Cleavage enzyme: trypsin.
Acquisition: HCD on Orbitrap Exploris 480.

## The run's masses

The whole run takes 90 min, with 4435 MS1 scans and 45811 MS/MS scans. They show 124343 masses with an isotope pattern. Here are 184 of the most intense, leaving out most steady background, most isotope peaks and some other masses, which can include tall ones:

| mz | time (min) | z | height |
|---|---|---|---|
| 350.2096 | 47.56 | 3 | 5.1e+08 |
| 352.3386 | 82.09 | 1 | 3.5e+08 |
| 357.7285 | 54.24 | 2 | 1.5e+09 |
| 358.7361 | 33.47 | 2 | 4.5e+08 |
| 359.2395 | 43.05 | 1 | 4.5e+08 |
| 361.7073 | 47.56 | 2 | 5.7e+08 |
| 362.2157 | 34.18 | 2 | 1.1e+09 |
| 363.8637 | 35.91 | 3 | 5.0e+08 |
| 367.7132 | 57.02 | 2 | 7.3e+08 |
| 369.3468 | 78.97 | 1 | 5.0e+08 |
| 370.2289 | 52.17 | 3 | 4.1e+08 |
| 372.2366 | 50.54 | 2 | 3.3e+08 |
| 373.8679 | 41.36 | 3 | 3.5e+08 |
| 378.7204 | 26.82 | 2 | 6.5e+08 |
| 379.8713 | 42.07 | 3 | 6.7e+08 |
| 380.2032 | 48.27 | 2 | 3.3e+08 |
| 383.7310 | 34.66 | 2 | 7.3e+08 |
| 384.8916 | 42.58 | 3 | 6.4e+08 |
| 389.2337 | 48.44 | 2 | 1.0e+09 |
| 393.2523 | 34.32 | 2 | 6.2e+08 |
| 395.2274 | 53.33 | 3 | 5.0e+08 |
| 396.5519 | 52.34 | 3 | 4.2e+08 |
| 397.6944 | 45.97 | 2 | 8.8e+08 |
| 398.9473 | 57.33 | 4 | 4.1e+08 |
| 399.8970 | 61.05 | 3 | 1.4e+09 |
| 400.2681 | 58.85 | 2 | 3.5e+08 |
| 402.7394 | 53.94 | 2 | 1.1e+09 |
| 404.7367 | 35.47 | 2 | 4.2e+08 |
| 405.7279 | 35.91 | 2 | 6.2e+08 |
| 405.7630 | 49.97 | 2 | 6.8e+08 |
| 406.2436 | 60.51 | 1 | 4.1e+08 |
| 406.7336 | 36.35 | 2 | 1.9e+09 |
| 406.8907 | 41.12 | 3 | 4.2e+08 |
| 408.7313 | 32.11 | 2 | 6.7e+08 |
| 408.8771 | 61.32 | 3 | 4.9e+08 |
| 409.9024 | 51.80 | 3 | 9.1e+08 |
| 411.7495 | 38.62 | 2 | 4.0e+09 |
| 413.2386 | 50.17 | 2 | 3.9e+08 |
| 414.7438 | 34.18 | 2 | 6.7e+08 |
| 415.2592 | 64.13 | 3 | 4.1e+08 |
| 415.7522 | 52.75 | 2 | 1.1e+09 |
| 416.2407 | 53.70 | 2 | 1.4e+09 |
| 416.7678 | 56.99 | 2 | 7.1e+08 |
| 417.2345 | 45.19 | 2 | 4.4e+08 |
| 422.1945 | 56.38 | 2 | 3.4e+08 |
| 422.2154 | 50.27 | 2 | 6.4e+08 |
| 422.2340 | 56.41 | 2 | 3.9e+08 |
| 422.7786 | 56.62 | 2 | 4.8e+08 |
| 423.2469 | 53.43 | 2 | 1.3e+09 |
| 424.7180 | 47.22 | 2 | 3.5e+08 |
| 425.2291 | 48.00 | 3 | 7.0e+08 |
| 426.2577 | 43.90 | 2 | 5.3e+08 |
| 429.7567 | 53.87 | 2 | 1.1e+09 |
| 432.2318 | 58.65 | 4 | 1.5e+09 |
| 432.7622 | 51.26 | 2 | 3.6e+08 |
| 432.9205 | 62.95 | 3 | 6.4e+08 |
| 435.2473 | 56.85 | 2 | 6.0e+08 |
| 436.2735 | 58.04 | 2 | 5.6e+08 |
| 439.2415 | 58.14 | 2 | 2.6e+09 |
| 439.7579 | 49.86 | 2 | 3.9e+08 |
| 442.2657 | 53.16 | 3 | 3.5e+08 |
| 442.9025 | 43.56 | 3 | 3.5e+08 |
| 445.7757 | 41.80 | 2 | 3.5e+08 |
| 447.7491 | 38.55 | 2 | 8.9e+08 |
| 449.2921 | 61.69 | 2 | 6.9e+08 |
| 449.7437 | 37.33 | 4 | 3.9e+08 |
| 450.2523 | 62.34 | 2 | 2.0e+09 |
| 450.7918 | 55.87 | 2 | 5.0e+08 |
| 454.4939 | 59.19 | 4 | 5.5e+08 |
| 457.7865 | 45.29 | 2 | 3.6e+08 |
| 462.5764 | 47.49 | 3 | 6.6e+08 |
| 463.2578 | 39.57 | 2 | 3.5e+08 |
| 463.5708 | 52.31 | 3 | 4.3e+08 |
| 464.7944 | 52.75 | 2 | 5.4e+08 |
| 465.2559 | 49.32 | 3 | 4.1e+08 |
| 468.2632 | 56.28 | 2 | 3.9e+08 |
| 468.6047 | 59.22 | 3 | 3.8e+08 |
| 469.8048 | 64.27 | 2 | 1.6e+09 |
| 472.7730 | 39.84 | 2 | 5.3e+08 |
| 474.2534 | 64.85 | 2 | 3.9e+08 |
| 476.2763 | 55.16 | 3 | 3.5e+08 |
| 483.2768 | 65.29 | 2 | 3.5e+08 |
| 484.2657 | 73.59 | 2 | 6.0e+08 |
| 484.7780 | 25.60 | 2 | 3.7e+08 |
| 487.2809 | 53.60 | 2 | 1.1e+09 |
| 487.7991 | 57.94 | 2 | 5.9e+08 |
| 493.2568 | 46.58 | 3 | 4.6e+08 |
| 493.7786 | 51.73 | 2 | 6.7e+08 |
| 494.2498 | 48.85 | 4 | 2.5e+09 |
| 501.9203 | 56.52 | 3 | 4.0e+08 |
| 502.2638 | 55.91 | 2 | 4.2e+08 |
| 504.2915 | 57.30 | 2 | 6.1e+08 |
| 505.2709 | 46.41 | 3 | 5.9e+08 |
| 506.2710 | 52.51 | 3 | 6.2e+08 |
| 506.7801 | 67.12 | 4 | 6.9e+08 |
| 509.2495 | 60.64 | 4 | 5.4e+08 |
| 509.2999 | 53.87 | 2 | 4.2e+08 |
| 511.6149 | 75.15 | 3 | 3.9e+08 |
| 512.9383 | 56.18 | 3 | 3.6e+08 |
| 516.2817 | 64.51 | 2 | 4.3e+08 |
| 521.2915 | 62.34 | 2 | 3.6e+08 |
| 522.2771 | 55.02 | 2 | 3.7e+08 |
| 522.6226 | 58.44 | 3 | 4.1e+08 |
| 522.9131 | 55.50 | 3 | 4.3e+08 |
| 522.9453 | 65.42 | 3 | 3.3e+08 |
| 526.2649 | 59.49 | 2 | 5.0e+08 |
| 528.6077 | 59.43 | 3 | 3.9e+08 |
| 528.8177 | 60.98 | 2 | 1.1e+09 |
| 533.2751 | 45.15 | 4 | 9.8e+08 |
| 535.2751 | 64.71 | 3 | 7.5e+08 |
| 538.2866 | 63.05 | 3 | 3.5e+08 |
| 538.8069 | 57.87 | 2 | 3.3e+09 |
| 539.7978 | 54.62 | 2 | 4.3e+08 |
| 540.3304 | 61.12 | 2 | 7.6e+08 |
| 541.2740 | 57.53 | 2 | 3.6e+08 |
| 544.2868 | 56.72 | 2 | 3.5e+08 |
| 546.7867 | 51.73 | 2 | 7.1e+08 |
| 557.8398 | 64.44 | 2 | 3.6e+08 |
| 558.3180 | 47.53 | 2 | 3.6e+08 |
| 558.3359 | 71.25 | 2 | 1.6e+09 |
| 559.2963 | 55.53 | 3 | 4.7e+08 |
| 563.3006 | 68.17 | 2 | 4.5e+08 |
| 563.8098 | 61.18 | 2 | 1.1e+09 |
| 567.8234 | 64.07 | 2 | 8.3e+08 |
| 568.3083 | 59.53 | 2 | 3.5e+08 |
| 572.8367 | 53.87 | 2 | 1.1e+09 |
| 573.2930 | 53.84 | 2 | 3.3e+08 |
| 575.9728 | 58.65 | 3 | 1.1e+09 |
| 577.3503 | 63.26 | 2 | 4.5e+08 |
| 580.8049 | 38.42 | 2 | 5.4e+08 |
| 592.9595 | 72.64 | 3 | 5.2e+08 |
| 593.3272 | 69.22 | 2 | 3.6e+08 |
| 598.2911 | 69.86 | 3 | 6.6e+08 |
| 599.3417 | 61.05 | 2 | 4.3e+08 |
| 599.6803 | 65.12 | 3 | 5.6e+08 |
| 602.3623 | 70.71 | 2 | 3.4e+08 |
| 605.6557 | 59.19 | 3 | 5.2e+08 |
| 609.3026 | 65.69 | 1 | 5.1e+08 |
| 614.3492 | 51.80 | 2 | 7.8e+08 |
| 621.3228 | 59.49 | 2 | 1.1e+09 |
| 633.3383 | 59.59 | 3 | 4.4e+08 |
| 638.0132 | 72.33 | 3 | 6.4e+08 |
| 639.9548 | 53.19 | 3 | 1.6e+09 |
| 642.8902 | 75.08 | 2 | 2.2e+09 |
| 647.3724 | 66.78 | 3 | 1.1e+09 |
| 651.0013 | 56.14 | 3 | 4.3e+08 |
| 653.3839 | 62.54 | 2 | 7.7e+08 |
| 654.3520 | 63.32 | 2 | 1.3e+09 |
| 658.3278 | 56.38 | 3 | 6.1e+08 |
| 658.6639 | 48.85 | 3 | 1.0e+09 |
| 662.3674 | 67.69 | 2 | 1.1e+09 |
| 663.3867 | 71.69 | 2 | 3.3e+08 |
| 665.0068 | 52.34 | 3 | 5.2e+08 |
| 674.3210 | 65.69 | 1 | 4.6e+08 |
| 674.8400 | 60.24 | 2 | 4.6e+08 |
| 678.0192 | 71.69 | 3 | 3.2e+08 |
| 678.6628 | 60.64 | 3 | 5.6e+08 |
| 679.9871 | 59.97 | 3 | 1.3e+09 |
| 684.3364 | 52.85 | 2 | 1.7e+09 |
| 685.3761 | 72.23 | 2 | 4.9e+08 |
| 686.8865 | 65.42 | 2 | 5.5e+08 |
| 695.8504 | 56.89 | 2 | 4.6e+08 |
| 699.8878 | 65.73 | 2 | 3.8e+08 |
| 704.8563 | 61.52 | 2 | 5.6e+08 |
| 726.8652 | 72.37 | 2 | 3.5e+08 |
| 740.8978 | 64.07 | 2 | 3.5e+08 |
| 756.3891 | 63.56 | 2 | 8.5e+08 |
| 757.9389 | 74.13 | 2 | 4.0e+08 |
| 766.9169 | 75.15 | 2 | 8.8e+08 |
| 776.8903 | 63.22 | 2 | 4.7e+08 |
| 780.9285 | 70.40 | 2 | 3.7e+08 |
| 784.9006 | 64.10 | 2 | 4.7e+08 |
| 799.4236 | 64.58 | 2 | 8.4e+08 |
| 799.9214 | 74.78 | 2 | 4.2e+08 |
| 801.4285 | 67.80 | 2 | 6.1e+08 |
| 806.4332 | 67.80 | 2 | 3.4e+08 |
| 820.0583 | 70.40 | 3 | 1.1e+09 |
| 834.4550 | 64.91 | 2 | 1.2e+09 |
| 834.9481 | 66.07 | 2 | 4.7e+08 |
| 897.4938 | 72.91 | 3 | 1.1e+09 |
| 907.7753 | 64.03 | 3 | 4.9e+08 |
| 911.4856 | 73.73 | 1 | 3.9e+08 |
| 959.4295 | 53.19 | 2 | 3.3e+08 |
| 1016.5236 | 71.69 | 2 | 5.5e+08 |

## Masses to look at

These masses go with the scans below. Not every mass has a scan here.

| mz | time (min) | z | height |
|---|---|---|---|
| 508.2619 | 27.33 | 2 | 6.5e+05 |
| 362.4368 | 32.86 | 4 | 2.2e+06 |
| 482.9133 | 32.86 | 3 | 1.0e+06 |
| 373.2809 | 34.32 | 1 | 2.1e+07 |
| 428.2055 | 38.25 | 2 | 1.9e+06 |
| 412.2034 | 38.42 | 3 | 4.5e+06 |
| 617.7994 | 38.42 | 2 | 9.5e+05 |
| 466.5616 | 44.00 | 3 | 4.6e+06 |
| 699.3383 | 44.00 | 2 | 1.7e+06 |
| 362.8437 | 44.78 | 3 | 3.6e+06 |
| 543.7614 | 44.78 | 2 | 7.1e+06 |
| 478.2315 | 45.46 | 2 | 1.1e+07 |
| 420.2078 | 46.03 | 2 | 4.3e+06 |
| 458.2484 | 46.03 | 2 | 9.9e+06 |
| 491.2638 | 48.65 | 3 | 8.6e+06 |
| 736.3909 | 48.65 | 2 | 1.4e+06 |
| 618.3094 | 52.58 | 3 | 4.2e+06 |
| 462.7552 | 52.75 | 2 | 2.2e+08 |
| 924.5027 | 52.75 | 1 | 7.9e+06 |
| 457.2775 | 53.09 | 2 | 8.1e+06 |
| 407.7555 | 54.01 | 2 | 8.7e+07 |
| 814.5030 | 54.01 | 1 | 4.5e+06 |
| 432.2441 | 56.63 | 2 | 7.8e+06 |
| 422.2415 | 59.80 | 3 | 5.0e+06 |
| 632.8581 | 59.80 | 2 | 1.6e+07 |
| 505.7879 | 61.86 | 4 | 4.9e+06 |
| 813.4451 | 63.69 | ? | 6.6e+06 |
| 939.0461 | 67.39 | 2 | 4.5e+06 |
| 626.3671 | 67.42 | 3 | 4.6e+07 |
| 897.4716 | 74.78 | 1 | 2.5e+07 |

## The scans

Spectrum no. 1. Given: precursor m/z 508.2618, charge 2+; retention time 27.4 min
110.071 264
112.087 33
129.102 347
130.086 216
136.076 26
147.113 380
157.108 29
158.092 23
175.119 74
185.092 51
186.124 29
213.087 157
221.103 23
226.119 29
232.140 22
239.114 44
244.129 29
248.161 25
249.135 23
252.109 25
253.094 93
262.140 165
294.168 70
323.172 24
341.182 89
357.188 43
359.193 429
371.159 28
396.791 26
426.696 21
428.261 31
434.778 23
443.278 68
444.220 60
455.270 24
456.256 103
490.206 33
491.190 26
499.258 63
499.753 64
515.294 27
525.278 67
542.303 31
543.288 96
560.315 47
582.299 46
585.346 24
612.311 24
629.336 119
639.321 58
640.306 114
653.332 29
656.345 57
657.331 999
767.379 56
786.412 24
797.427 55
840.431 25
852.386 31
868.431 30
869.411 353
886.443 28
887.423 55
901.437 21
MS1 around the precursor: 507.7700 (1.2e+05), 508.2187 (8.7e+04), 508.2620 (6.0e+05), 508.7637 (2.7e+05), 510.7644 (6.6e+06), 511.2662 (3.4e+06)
Labelled peaks:
147.113,y1
262.140,y2
359.193,y3
357.188,b3
456.256,b4
543.288,b5
657.331,b6
869.411,b8
129.102,y1-18
130.086,y1-17
244.129,y2-18
341.182,y3-18
525.278,b5-18
639.321,b6-18
640.306,b6-17
852.386,b8-17
426.696,b8-17^2
428.261,a4
515.294,a5
629.336,a6
499.258,precursor-18^2
499.753,precursor-17^2
185.092,internal PD-28
213.087,internal PD
112.087,imm R-17
Hits: {"RQ(+0.98)AVSNPDK": "fairly confident, 95%"}

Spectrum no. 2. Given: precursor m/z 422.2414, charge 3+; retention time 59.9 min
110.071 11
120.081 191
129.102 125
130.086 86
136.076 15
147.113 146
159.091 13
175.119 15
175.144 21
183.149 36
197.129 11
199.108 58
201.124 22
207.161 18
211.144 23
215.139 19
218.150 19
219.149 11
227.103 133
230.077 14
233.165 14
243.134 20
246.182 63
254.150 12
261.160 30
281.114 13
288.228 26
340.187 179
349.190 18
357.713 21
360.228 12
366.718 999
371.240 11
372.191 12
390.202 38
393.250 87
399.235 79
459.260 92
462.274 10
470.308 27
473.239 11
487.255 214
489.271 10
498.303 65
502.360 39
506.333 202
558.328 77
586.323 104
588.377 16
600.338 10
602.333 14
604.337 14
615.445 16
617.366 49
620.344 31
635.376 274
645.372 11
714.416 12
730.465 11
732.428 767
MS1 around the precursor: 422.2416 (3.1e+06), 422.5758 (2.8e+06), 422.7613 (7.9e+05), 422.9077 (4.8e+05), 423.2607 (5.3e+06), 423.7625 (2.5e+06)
Labelled peaks:
147.113,y1
218.150,y2
349.190,y3
462.274,y4
620.344,y6
399.235,b3
498.303,b4
645.372,b5
129.102,y1-18
130.086,y1-17
201.124,y2-17
602.333,y6-18
371.240,a3
470.308,a4
120.081,imm F
Hits: {"RLEVFGTLMAK": "fairly confident, 90%"}

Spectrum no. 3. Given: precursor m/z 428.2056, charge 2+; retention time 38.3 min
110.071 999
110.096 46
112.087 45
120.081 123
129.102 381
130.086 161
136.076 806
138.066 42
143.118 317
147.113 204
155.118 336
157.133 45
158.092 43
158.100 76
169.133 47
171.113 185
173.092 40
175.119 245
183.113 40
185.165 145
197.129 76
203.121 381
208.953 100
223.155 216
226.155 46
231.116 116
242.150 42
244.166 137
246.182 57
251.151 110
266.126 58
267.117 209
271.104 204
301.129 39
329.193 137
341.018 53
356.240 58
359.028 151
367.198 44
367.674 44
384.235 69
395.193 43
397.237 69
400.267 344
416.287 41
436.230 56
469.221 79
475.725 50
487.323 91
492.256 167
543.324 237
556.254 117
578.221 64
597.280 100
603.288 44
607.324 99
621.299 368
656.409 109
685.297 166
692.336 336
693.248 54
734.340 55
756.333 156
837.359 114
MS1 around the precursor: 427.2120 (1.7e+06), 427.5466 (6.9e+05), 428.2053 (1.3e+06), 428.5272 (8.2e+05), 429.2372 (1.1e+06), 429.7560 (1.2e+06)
Labelled peaks:
175.119,y1
469.221,y3
556.254,y4
685.297,y5
756.333,y6
171.113,b2
158.092,y1-17
492.256,y4-64
621.299,y5-64
692.336,y6-64
143.118,a2
112.087,imm R-17
120.081,imm F
Hits: {"VAESFM(+15.99)R": "fairly confident, 90%"}

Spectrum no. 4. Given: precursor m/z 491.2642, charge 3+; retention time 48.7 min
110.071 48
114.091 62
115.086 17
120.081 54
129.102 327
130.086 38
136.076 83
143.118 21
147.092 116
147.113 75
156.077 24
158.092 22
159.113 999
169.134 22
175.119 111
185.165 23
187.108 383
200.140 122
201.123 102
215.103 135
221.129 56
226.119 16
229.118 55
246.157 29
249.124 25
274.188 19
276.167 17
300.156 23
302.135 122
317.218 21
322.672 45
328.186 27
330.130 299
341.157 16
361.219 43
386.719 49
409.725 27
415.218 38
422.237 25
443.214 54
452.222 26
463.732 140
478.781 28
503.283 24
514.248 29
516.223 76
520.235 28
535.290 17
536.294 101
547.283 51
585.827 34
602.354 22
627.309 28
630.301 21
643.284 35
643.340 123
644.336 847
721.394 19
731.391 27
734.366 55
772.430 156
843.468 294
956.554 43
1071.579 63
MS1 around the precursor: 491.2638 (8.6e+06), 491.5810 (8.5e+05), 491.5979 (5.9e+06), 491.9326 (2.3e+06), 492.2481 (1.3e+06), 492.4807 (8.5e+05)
Labelled peaks:
175.119,y1
274.188,y2
361.219,y3
547.283,y5
644.336,y6
322.672,y6^2
772.430,y7
386.719,y7^2
843.468,y8
422.237,y8^2
956.554,y9
478.781,y9^2
1071.579,y10
536.294,y10^2
585.827,y11^2
643.340,y12^2
187.108,b2
302.135,b3
158.092,y1-17
627.309,y6-17
159.113,a2
200.140,internal AK
201.123,internal DI-28
215.103,internal VD
229.118,internal DI
300.156,internal DIA
328.186,internal VDI
330.130,internal DVD
443.214,internal DVDI
Hits: {"SVDVDIAKPGESVR": "confident, 99%"}

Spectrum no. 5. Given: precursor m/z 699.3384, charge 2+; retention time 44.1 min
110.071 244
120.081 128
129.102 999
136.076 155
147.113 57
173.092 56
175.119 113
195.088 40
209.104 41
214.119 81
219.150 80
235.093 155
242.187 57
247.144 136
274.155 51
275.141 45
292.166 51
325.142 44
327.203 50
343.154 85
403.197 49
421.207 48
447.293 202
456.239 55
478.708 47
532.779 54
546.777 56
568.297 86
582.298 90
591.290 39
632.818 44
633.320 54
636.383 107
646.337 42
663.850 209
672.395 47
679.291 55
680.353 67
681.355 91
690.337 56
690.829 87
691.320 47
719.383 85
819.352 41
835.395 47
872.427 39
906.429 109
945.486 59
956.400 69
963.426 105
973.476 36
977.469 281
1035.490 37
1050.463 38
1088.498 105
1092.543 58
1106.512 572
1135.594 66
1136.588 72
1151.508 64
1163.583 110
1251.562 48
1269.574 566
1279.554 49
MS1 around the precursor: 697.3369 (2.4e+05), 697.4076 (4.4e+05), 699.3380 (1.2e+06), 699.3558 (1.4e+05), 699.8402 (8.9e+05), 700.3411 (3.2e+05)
Labelled peaks:
235.093,y2
679.291,y6
835.395,y7
906.429,y8
977.469,y9
1106.512,y10
1269.574,y11
292.166,b2
421.207,b3
719.383,b6
945.486,b8
1092.543,b9
546.777,b9^2
1163.583,b10
582.298,b10^2
632.818,b11^2
1088.498,y10-18
1251.562,y11-18
274.155,b2-18
275.141,b2-17
403.197,b3-18
1135.594,a10
690.337,precursor-18^2
690.829,precursor-17^2
173.092,internal AT
120.081,imm F
136.076,imm Y
633.320,b11^2+i
1136.588,a10+i
Hits: {"KYEAARPEFATD": "confident, 99%"}

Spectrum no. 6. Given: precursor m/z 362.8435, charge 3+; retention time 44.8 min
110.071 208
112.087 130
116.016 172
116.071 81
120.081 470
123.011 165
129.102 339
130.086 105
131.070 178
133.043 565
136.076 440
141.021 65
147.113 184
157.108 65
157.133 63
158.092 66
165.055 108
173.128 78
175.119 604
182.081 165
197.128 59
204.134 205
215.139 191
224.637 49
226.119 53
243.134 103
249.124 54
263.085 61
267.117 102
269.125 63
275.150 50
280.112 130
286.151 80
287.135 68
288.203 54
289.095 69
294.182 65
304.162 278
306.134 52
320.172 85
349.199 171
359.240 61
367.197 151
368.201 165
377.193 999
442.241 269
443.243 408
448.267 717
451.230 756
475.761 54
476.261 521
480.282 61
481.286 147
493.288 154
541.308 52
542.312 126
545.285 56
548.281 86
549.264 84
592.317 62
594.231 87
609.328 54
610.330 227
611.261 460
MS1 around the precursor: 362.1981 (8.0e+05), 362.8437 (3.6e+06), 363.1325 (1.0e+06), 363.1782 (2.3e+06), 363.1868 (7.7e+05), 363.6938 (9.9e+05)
Labelled peaks:
175.119,y1
304.162,y2
451.230,y3
226.119,y3^2
611.261,y4
306.134,y4^2
320.172,b2
377.193,b3
476.261,b4
157.108,y1-18
158.092,y1-17
286.151,y2-18
287.135,y2-17
594.231,y4-17
349.199,a3
448.267,a4
112.087,imm R-17
120.081,imm F
133.043,imm C(cam)
136.076,imm Y
Hits: {"RYGVC(+57.02)FER": "confident, 99%"}

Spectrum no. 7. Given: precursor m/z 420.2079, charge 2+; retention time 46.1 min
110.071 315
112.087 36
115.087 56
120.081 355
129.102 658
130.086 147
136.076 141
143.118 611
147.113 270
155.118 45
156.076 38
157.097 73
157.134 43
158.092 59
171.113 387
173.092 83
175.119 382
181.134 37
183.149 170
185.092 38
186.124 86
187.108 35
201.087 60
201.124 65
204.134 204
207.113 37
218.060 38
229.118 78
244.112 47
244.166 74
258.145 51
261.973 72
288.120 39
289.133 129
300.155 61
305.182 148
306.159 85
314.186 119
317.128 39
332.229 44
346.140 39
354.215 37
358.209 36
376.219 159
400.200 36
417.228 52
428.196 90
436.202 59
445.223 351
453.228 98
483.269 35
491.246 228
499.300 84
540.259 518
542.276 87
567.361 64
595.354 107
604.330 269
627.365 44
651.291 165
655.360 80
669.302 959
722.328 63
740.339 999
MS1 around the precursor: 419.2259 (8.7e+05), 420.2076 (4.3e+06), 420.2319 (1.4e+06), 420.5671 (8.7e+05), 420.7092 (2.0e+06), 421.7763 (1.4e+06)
Relative to scan 3, the neutral mass is about 16.00 Da lighter. Recurring here: that scan's b2 and y1. Shifted by that mass: scan 3's y3 to 453.228, y4 to 540.259, y5 to 669.302, y6 to 740.339.
Labelled peaks:
175.119,y1
306.159,y2
453.228,y3
540.259,y4
669.302,y5
740.339,y6
171.113,b2
300.155,b3
158.092,y1-17
289.133,y2-17
436.202,y3-17
651.291,y5-18
722.328,y6-18
143.118,a2
173.092,internal AE-28
201.087,internal AE
288.120,internal AES
112.087,imm R-17
120.081,imm F
Hits: {"VAESFMR": "confident, 98%"}

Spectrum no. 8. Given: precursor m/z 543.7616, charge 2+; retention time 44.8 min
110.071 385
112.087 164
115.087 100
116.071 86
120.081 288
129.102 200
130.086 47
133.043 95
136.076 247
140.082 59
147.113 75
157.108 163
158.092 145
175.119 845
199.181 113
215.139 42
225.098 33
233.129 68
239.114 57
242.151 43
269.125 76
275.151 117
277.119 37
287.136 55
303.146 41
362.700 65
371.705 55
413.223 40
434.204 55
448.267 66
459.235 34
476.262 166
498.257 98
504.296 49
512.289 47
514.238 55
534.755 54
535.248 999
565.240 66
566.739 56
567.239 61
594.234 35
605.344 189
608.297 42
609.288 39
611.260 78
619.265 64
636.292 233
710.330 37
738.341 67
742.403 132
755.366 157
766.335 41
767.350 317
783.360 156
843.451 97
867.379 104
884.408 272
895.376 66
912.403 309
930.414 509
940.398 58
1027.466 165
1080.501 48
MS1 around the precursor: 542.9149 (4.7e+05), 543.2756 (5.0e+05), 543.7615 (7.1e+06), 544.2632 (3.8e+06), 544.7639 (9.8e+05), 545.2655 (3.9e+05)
Same neutral mass as scan 6, at another charge and at about the same time. Shared peaks include scan 6's b4, y1 and y4.
Labelled peaks:
175.119,y1
611.260,y4
710.330,y5
767.350,y6
930.414,y7
476.262,b4
636.292,b5
783.360,b6
912.403,b7
157.108,y1-18
158.092,y1-17
287.136,y2-17
434.204,y3-17
594.234,y4-17
303.146,b2-17
459.235,b4-17
619.265,b5-17
766.335,b6-17
895.376,b7-17
448.267,a4
608.297,a5
755.366,a6
884.408,a7
534.755,precursor-18^2
535.248,precursor-17^2
277.119,internal FE
112.087,imm R-17
120.081,imm F
133.043,imm C(cam)
136.076,imm Y
Hits: {"RYGVC(+57.02)FER": "confident, 99%"}

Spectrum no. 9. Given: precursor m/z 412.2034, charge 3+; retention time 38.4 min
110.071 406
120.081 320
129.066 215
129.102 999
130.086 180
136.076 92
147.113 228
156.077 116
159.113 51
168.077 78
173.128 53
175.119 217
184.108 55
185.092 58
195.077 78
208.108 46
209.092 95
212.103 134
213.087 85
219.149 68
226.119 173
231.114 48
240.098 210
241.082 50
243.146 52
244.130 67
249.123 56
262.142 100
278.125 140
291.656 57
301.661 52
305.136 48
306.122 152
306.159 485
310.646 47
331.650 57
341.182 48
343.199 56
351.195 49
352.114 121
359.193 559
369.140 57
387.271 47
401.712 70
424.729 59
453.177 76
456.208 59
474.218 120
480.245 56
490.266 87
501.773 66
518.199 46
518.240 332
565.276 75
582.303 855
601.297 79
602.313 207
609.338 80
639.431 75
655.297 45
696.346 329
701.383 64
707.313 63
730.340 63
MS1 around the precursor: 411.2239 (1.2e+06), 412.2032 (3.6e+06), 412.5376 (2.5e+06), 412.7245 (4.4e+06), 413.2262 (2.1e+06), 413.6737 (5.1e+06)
Labelled peaks:
147.113,y1
262.142,y2
359.193,y3
474.218,y4
602.313,y5
301.661,y5^2
701.383,y6
351.195,y6^2
424.729,y7^2
129.102,y1-18
130.086,y1-17
244.130,y2-18
341.182,y3-18
456.208,y4-18
480.245,y8-18^2
240.098,b2-18
241.082,b2-17
369.140,b3-18
343.199,internal VKD
490.266,internal FVKD
120.081,imm F
Hits: {"EQEFVKDPDK": "confident, 99%"}

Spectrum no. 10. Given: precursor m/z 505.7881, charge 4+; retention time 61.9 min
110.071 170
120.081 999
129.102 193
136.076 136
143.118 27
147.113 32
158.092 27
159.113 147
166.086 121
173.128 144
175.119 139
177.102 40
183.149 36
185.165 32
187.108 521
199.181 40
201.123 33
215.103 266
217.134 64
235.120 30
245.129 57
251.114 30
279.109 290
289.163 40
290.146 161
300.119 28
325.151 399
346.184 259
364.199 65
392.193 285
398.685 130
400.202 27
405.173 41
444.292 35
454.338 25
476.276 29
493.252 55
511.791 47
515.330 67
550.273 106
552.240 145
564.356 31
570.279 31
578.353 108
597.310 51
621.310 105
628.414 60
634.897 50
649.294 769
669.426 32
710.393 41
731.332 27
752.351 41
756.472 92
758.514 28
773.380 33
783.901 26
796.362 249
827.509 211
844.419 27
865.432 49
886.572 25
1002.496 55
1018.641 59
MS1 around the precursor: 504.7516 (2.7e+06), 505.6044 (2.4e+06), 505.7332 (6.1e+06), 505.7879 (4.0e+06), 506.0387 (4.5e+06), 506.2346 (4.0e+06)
Labelled peaks:
175.119,y1
289.163,y3
346.184,y4
493.252,y5
550.273,y6
621.310,y7
752.351,y8
865.432,y9
1002.496,y10
570.279,y11^2
783.901,y16^2
454.338,b4
669.426,b7
1018.641,b10
578.353,b11^2
634.897,b12^2
158.092,y1-17
110.071,imm H
120.081,imm F
Hits: {"KVILTGGIVHHLMAGFGGGR": "confident, 99%"}

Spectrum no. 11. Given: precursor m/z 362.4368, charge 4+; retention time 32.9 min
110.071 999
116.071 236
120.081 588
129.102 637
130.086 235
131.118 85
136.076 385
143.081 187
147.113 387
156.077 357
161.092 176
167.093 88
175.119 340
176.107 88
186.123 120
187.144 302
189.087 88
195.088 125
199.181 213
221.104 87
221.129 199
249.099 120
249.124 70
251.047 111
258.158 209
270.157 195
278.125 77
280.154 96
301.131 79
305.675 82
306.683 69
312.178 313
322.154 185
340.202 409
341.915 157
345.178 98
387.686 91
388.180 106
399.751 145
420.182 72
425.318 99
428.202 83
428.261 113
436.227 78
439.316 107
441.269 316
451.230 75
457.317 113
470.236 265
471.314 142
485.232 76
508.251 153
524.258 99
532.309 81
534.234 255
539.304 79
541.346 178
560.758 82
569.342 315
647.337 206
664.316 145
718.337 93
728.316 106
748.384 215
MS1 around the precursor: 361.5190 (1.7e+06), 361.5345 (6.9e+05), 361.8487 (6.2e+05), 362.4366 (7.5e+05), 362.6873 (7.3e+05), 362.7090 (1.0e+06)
Labelled peaks:
175.119,y1
312.178,y2
524.258,y4
718.337,y6
428.202,y7^2
322.154,y5-18^2
187.144,a2
110.071,imm H
136.076,imm Y
Hits: {"TIIYTHGHPDHR": "fairly confident, 90%"}

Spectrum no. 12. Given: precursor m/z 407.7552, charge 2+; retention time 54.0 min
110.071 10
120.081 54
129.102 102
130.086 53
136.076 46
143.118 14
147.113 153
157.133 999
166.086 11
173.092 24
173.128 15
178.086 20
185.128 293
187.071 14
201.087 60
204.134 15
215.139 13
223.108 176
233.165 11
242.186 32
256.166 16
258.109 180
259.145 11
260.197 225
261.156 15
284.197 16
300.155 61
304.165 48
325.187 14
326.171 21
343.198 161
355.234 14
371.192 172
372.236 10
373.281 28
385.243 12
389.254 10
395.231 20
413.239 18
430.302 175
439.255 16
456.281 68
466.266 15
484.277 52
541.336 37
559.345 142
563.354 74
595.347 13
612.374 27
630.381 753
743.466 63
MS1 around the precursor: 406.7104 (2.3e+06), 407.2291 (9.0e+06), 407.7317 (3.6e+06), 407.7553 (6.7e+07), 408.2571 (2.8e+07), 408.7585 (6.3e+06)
Labelled peaks:
147.113,y1
260.197,y2
373.281,y3
430.302,y4
559.345,y5
630.381,y6
743.466,y7
372.236,y7^2
185.128,b2
256.166,b3
129.102,y1-18
130.086,y1-17
242.186,y2-18
541.336,y5-18
612.374,y6-18
157.133,a2
173.092,internal AE-28
187.071,internal EG
201.087,internal AE
258.109,internal AEG
284.197,internal GLL
300.155,internal EGL
371.192,internal LAEG
413.239,internal EGLL
Hits: {"ALAEGLLK": "confident, 99%"}

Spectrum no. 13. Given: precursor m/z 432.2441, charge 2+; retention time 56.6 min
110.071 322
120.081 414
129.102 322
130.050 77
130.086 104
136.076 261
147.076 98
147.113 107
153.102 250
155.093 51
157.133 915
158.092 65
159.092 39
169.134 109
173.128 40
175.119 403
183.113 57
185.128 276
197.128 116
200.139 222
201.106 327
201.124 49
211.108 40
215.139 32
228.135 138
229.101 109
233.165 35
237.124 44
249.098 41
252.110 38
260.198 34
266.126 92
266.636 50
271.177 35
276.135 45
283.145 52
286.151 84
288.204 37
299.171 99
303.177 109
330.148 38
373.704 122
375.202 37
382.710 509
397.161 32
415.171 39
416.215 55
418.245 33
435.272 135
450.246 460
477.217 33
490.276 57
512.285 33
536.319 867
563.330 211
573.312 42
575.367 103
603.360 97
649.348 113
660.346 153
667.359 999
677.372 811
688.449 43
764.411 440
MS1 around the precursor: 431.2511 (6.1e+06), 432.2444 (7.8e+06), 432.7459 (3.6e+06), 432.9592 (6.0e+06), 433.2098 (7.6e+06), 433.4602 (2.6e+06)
Labelled peaks:
175.119,y1
288.204,y2
435.272,y3
536.319,y4
667.359,y5
764.411,y6
382.710,y6^2
197.128,b2
158.092,y1-17
271.177,y2-17
418.245,y3-17
649.348,y5-18
373.704,y6-18^2
169.134,a2
330.148,internal PMT
477.217,internal PMTF
120.081,imm F
Hits: {"VPMTFIR": "confident, 99%"}

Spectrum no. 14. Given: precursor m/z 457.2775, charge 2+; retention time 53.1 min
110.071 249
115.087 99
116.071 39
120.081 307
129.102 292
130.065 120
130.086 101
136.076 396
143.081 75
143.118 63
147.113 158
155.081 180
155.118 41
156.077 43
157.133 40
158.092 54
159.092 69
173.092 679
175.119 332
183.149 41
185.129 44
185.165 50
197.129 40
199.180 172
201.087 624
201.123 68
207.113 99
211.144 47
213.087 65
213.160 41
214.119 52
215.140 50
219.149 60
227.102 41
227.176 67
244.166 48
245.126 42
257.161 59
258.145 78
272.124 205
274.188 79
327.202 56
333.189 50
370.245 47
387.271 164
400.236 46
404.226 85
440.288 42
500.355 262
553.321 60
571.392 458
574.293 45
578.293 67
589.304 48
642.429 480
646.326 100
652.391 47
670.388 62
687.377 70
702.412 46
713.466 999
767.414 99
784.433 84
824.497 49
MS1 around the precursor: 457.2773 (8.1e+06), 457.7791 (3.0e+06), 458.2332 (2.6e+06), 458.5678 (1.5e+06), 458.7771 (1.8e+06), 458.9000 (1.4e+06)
Labelled peaks:
175.119,y1
274.188,y2
387.271,y3
500.355,y4
571.392,y5
642.429,y6
713.466,y7
201.087,b2
272.124,b3
158.092,y1-17
257.161,y2-17
370.245,y3-17
824.497,y8-18
173.092,a2
115.087,internal AA-28
143.081,internal AA
157.133,internal AL-28
185.129,internal AL
185.165,internal LV-28
199.180,internal LL-28
213.160,internal LV
214.119,internal AAA
227.176,internal LL
327.202,internal AAAL
Hits: {"AEAAALLVR": "confident, 99%"}
Probably mixed in: VFTSWTGGGAAASR (3+, m/z 456.56): y3 333.189, y4 404.226, y7 589.304, y8 646.326

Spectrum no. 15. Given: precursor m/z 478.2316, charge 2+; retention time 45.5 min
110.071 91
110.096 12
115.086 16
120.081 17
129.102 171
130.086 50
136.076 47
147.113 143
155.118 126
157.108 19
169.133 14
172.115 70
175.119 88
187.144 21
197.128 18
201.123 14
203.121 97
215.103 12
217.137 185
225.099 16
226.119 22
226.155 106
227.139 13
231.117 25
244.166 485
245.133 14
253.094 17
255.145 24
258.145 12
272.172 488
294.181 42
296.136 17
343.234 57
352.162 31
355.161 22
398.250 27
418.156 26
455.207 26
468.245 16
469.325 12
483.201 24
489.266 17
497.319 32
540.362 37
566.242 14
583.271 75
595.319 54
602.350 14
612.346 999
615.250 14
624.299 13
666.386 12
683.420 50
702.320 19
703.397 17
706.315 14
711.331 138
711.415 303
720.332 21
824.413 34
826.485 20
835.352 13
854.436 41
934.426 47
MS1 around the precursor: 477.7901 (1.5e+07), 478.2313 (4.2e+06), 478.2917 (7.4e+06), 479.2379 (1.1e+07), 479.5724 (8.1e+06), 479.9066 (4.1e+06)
Labelled peaks:
147.113,y1
294.181,y2
624.299,y5
711.331,y6
824.413,y7
245.133,b2
129.102,y1-18
130.086,y1-17
217.137,a2
120.081,imm F
Hits: {"MISSNEFK": "fairly confident, 90%"}
Probably mixed in: RGIAVDVPK (2+, m/z 477.79): y2 244.166, y3 343.234, b4 398.250, b5 497.319, b6 612.346, b7 711.415

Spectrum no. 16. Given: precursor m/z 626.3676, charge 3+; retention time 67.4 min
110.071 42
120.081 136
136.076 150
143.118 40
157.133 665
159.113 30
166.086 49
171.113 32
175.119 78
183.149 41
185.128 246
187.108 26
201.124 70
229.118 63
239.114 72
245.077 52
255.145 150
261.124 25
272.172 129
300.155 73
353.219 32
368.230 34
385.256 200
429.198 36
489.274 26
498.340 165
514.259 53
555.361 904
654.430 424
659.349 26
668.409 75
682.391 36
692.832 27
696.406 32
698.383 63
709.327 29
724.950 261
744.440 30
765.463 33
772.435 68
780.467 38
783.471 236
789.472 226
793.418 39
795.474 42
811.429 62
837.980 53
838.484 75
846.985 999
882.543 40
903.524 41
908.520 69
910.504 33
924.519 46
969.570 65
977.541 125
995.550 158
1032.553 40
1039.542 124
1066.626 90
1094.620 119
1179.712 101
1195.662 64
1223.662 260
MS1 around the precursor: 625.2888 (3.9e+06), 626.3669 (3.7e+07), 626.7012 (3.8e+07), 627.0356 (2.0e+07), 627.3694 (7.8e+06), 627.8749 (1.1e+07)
Labelled peaks:
175.119,y1
272.172,y2
385.256,y3
498.340,y4
555.361,y5
654.430,y6
783.471,y7
882.543,y8
969.570,y9
1179.712,y11
668.409,y12^2
724.950,y13^2
789.472,y14^2
846.985,y15^2
903.524,y16^2
185.128,b2
300.155,b3
429.198,b4
698.383,b6
908.520,b8
995.550,b9
1094.620,b10
1223.662,b11
255.145,y2-17
368.230,y3-17
765.463,y7-18
780.467,y14-18^2
837.980,y15-18^2
977.541,b9-18
489.274,b9-18^2
157.133,a2
1066.626,a10
1195.662,a11
143.118,internal GI-28
159.113,internal SV-28
171.113,internal GI
187.108,internal SV
201.124,internal IS
229.118,internal LD
245.077,internal DE
514.259,internal DEIR
838.484,y15-18^2+i
Hits: {"ALDEIRPISVEVGILPR": "confident, 99%"}

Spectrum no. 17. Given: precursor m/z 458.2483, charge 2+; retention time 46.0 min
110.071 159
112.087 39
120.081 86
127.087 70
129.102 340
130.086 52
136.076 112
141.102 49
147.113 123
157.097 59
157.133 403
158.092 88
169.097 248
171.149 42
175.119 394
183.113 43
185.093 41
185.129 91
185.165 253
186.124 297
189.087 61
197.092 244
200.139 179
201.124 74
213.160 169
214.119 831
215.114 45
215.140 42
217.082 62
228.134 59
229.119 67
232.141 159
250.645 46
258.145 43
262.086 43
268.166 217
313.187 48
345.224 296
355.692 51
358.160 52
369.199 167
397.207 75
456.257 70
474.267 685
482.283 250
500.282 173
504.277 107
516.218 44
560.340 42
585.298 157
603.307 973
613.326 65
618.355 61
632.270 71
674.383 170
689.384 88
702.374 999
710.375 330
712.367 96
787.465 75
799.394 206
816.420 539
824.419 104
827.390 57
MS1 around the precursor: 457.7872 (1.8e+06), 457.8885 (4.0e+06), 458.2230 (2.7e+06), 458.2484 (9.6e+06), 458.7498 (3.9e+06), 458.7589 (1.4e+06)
Labelled peaks:
175.119,y1
232.141,y2
345.224,y3
474.267,y4
603.307,y5
702.374,y6
816.420,y7
214.119,b2
313.187,b3
158.092,y1-17
215.114,y2-17
456.257,y4-18
585.298,y5-18
799.394,y7-17
197.092,b2-17
186.124,a2
201.124,internal VE-28
229.119,internal VE
358.160,internal VEE
112.087,imm R-17
Hits: {"VNVEEIGR": "confident, 99%"}
Probably mixed in: ALSEM(+15.99)NPMLGHR (3+, m/z 457.89): b2 185.129, y3 369.199, y4 482.283, y5 613.326, y6 710.375, y7 824.419

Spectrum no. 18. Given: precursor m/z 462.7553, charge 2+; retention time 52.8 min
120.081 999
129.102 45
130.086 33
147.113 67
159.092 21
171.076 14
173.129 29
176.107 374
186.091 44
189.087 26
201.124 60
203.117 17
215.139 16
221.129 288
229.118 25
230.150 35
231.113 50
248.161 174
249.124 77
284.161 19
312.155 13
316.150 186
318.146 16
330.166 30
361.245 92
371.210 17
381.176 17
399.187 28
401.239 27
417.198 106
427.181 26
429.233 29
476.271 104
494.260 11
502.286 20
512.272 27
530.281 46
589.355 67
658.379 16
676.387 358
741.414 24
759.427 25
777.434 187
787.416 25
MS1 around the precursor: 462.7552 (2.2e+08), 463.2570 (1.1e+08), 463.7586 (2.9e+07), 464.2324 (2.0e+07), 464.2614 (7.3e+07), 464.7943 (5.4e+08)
Labelled peaks:
147.113,y1
248.161,y2
361.245,y3
476.271,y4
589.355,y5
676.387,y6
777.434,y7
249.124,b2
129.102,y1-18
130.086,y1-17
230.150,y2-18
658.379,y6-18
759.427,y7-18
231.113,b2-18
318.146,b3-18
221.129,a2
171.076,internal TS-18
173.129,internal SL-28
189.087,internal TS
201.124,internal SL
215.139,internal IT
229.118,internal LD
312.155,internal DIT-18
316.150,internal SLD
330.166,internal DIT
417.198,internal TSLD
429.233,internal SLDI
120.081,imm F
Hits: {"FTSLDITK": "confident, 99%"}

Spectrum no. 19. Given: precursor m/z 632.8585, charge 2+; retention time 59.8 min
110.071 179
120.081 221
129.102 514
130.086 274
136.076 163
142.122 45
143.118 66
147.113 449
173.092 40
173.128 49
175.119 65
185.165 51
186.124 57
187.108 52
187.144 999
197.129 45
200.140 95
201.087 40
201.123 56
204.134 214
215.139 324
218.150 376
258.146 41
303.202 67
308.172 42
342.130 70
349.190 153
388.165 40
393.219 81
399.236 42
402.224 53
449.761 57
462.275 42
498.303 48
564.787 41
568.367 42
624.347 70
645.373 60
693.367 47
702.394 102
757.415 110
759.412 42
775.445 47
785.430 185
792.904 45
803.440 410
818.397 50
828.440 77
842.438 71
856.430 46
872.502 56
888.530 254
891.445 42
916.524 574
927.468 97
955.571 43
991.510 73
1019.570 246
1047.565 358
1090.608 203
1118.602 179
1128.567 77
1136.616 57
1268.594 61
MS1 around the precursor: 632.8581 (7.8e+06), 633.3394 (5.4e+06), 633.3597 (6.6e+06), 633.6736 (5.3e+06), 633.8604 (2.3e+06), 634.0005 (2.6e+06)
Same neutral mass as scan 2, in a different charge state and at about the same time. The peaks in common include scan 2's b3, b4, b5, y1, y2, y3 and y4.
Labelled peaks:
147.113,y1
218.150,y2
349.190,y3
462.275,y4
399.236,b3
498.303,b4
645.373,b5
702.394,b6
803.440,b7
402.224,b7^2
916.524,b8
1047.565,b9
1118.602,b10
129.102,y1-18
130.086,y1-17
200.140,y2-18
201.123,y2-17
785.430,b7-18
393.219,b7-18^2
449.761,b8-18^2
775.445,a7
888.530,a8
1019.570,a9
1090.608,a10
624.347,precursor-17^2
120.081,imm F
Hits: {"RLEVFGTLMAK": "confident, 99%"}
Probably mixed in: TIVSGIAQHYAPEDLVGK (3+, m/z 633.34): y2 204.134, b2 215.139, y3 303.202, y8 828.440, y9 991.510, y10 1128.567

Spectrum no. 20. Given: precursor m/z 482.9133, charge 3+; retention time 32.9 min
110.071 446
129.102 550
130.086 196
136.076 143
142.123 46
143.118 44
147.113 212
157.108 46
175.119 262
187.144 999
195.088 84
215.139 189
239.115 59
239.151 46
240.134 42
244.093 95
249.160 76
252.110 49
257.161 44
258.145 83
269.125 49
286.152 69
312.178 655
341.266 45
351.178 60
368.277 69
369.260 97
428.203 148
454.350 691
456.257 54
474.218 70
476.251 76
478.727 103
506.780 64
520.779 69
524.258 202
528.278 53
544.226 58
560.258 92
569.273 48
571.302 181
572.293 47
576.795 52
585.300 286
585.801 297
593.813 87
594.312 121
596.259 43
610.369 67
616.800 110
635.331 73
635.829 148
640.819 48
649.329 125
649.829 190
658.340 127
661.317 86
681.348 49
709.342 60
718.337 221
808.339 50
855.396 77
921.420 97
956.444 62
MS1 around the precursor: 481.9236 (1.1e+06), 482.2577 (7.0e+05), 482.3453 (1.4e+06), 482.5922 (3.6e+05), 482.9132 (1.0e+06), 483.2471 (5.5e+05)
Same neutral mass as scan 11, at another charge and at about the same time. The peaks in common include scan 11's y1, y2, y4, y6 and y7^2.
Labelled peaks:
175.119,y1
312.178,y2
524.258,y4
661.317,y5
718.337,y6
855.396,y7
428.203,y7^2
956.444,y8
478.727,y8^2
560.258,y9^2
616.800,y10^2
215.139,b2
157.108,y1-18
187.144,a2
195.088,internal HG
239.115,internal TH
110.071,imm H
136.076,imm Y
Hits: {"TIIYTHGHPDHR": "confident, 99%"}

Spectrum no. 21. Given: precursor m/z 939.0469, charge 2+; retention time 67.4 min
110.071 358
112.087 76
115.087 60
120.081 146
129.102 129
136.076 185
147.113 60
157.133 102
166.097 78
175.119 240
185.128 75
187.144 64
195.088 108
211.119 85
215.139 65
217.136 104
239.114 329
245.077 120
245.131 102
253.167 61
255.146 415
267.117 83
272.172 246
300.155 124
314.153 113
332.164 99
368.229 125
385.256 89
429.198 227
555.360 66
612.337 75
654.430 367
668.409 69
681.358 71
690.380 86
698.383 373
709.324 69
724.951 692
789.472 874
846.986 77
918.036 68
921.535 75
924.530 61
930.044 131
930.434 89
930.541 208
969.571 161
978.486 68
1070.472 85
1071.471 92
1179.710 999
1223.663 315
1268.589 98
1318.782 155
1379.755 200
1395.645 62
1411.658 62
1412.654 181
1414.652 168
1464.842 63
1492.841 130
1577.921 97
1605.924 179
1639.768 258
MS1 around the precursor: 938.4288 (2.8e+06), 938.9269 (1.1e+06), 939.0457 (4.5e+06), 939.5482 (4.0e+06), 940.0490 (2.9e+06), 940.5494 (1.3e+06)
The same neutral mass as scan 16, at another charge and at about the same time. Shared peaks include that scan's y5, y6, y9, y11, y12^2, y13^2, y14^2 and y15^2.
Labelled peaks:
175.119,y1
272.172,y2
385.256,y3
555.360,y5
654.430,y6
969.571,y9
1179.710,y11
668.409,y12^2
724.951,y13^2
789.472,y14^2
846.986,y15^2
185.128,b2
300.155,b3
429.198,b4
698.383,b6
1223.663,b11
612.337,b11^2
1379.755,b13
690.380,b13^2
1492.841,b14
1605.924,b15
255.146,y2-17
368.229,y3-17
1318.782,y12-17
681.358,b6-17
157.133,a2
1464.842,a14
1577.921,a15
930.044,precursor-18^2
930.541,precursor-17^2
245.077,internal DE
112.087,imm R-17
Hits: {"ALDEIRPISVEVGILPR": "confident, 99%"}

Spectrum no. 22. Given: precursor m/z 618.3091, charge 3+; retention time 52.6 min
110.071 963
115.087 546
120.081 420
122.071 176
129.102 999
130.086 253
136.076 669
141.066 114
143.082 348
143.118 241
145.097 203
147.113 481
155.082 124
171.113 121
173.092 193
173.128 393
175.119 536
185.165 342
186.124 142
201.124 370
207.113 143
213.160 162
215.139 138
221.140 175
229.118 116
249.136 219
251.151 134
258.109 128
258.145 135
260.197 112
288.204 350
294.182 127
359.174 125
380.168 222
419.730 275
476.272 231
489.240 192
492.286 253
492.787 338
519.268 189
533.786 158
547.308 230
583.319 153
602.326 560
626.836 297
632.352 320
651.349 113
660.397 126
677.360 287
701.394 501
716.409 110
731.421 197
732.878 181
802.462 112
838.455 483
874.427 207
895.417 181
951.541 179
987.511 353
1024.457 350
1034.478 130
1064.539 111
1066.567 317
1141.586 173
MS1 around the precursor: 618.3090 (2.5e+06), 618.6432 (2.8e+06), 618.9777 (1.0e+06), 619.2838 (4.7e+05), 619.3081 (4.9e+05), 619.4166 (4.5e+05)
Labelled peaks:
175.119,y1
489.240,y4
602.326,y5
701.394,y6
838.455,y7
419.730,y7^2
951.541,y8
476.272,y8^2
1066.567,y9
533.786,y9^2
583.319,y10^2
626.836,y11^2
677.360,y12^2
143.082,b2
258.109,b3
732.878,y13-17^2
115.087,a2
110.071,imm H
Hits: {"AADNQTSVDIHVLQGER": "confident, 99%"}

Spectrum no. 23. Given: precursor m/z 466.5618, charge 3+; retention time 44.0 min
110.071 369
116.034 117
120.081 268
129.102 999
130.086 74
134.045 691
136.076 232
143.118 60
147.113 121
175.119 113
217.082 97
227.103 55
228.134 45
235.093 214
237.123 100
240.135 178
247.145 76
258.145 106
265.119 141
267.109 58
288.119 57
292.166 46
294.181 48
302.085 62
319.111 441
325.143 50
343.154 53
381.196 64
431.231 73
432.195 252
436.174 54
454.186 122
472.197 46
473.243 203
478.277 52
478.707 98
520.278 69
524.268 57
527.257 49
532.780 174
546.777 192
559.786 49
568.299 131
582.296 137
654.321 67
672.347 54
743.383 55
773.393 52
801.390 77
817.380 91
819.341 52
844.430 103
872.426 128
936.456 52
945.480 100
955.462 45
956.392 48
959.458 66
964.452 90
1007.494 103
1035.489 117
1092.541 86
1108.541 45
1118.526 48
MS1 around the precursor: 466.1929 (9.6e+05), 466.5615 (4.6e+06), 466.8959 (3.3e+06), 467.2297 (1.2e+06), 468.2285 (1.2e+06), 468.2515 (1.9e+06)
The same neutral mass as scan 5, at another charge and at about the same time. Shared peaks include scan 5's b2, b8, b9, b9^2, b10^2 and y2.
Labelled peaks:
134.045,y1
235.093,y2
292.166,b2
945.480,b8
473.243,b8^2
1092.541,b9
546.777,b9^2
582.296,b10^2
116.034,y1-18
217.082,y2-18
288.119,y3-18
817.380,y7-18
959.458,y9-18
120.081,imm F
136.076,imm Y
Hits: {"KYEAARPEFATD": "fairly confident, 90%"}

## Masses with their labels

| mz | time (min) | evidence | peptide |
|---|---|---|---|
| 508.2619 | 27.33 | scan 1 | RQ(+0.98)AVSNPDK |
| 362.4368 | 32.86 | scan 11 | TIIYTHGHPDHR |
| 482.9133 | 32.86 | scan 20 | TIIYTHGHPDHR |
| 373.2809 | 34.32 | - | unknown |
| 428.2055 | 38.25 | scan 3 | VAESFM(+15.99)R |
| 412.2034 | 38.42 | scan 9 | EQEFVKDPDK |
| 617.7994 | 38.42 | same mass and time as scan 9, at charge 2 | EQEFVKDPDK |
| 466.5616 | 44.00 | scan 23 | KYEAARPEFATD |
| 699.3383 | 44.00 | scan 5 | KYEAARPEFATD |
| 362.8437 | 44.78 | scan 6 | RYGVC(+57.02)FER |
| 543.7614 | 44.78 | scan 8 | RYGVC(+57.02)FER |
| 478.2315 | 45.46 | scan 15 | MISSNEFK |
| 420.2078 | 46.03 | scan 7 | VAESFMR |
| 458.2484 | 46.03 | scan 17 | VNVEEIGR |
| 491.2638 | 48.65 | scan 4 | SVDVDIAKPGESVR |
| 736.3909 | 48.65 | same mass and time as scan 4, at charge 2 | SVDVDIAKPGESVR |
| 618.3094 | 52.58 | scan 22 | AADNQTSVDIHVLQGER |
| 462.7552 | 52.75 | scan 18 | FTSLDITK |
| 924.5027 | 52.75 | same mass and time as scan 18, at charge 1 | FTSLDITK |
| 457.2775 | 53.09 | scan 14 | AEAAALLVR |
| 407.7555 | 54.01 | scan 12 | ALAEGLLK |
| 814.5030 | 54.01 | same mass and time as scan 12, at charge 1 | ALAEGLLK |
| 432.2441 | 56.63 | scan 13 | VPMTFIR |
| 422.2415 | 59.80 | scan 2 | RLEVFGTLMAK |
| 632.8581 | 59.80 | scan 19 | RLEVFGTLMAK |
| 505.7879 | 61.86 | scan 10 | KVILTGGIVHHLMAGFGGGR |
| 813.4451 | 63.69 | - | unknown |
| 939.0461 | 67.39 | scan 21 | ALDEIRPISVEVGILPR |
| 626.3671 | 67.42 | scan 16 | ALDEIRPISVEVGILPR |
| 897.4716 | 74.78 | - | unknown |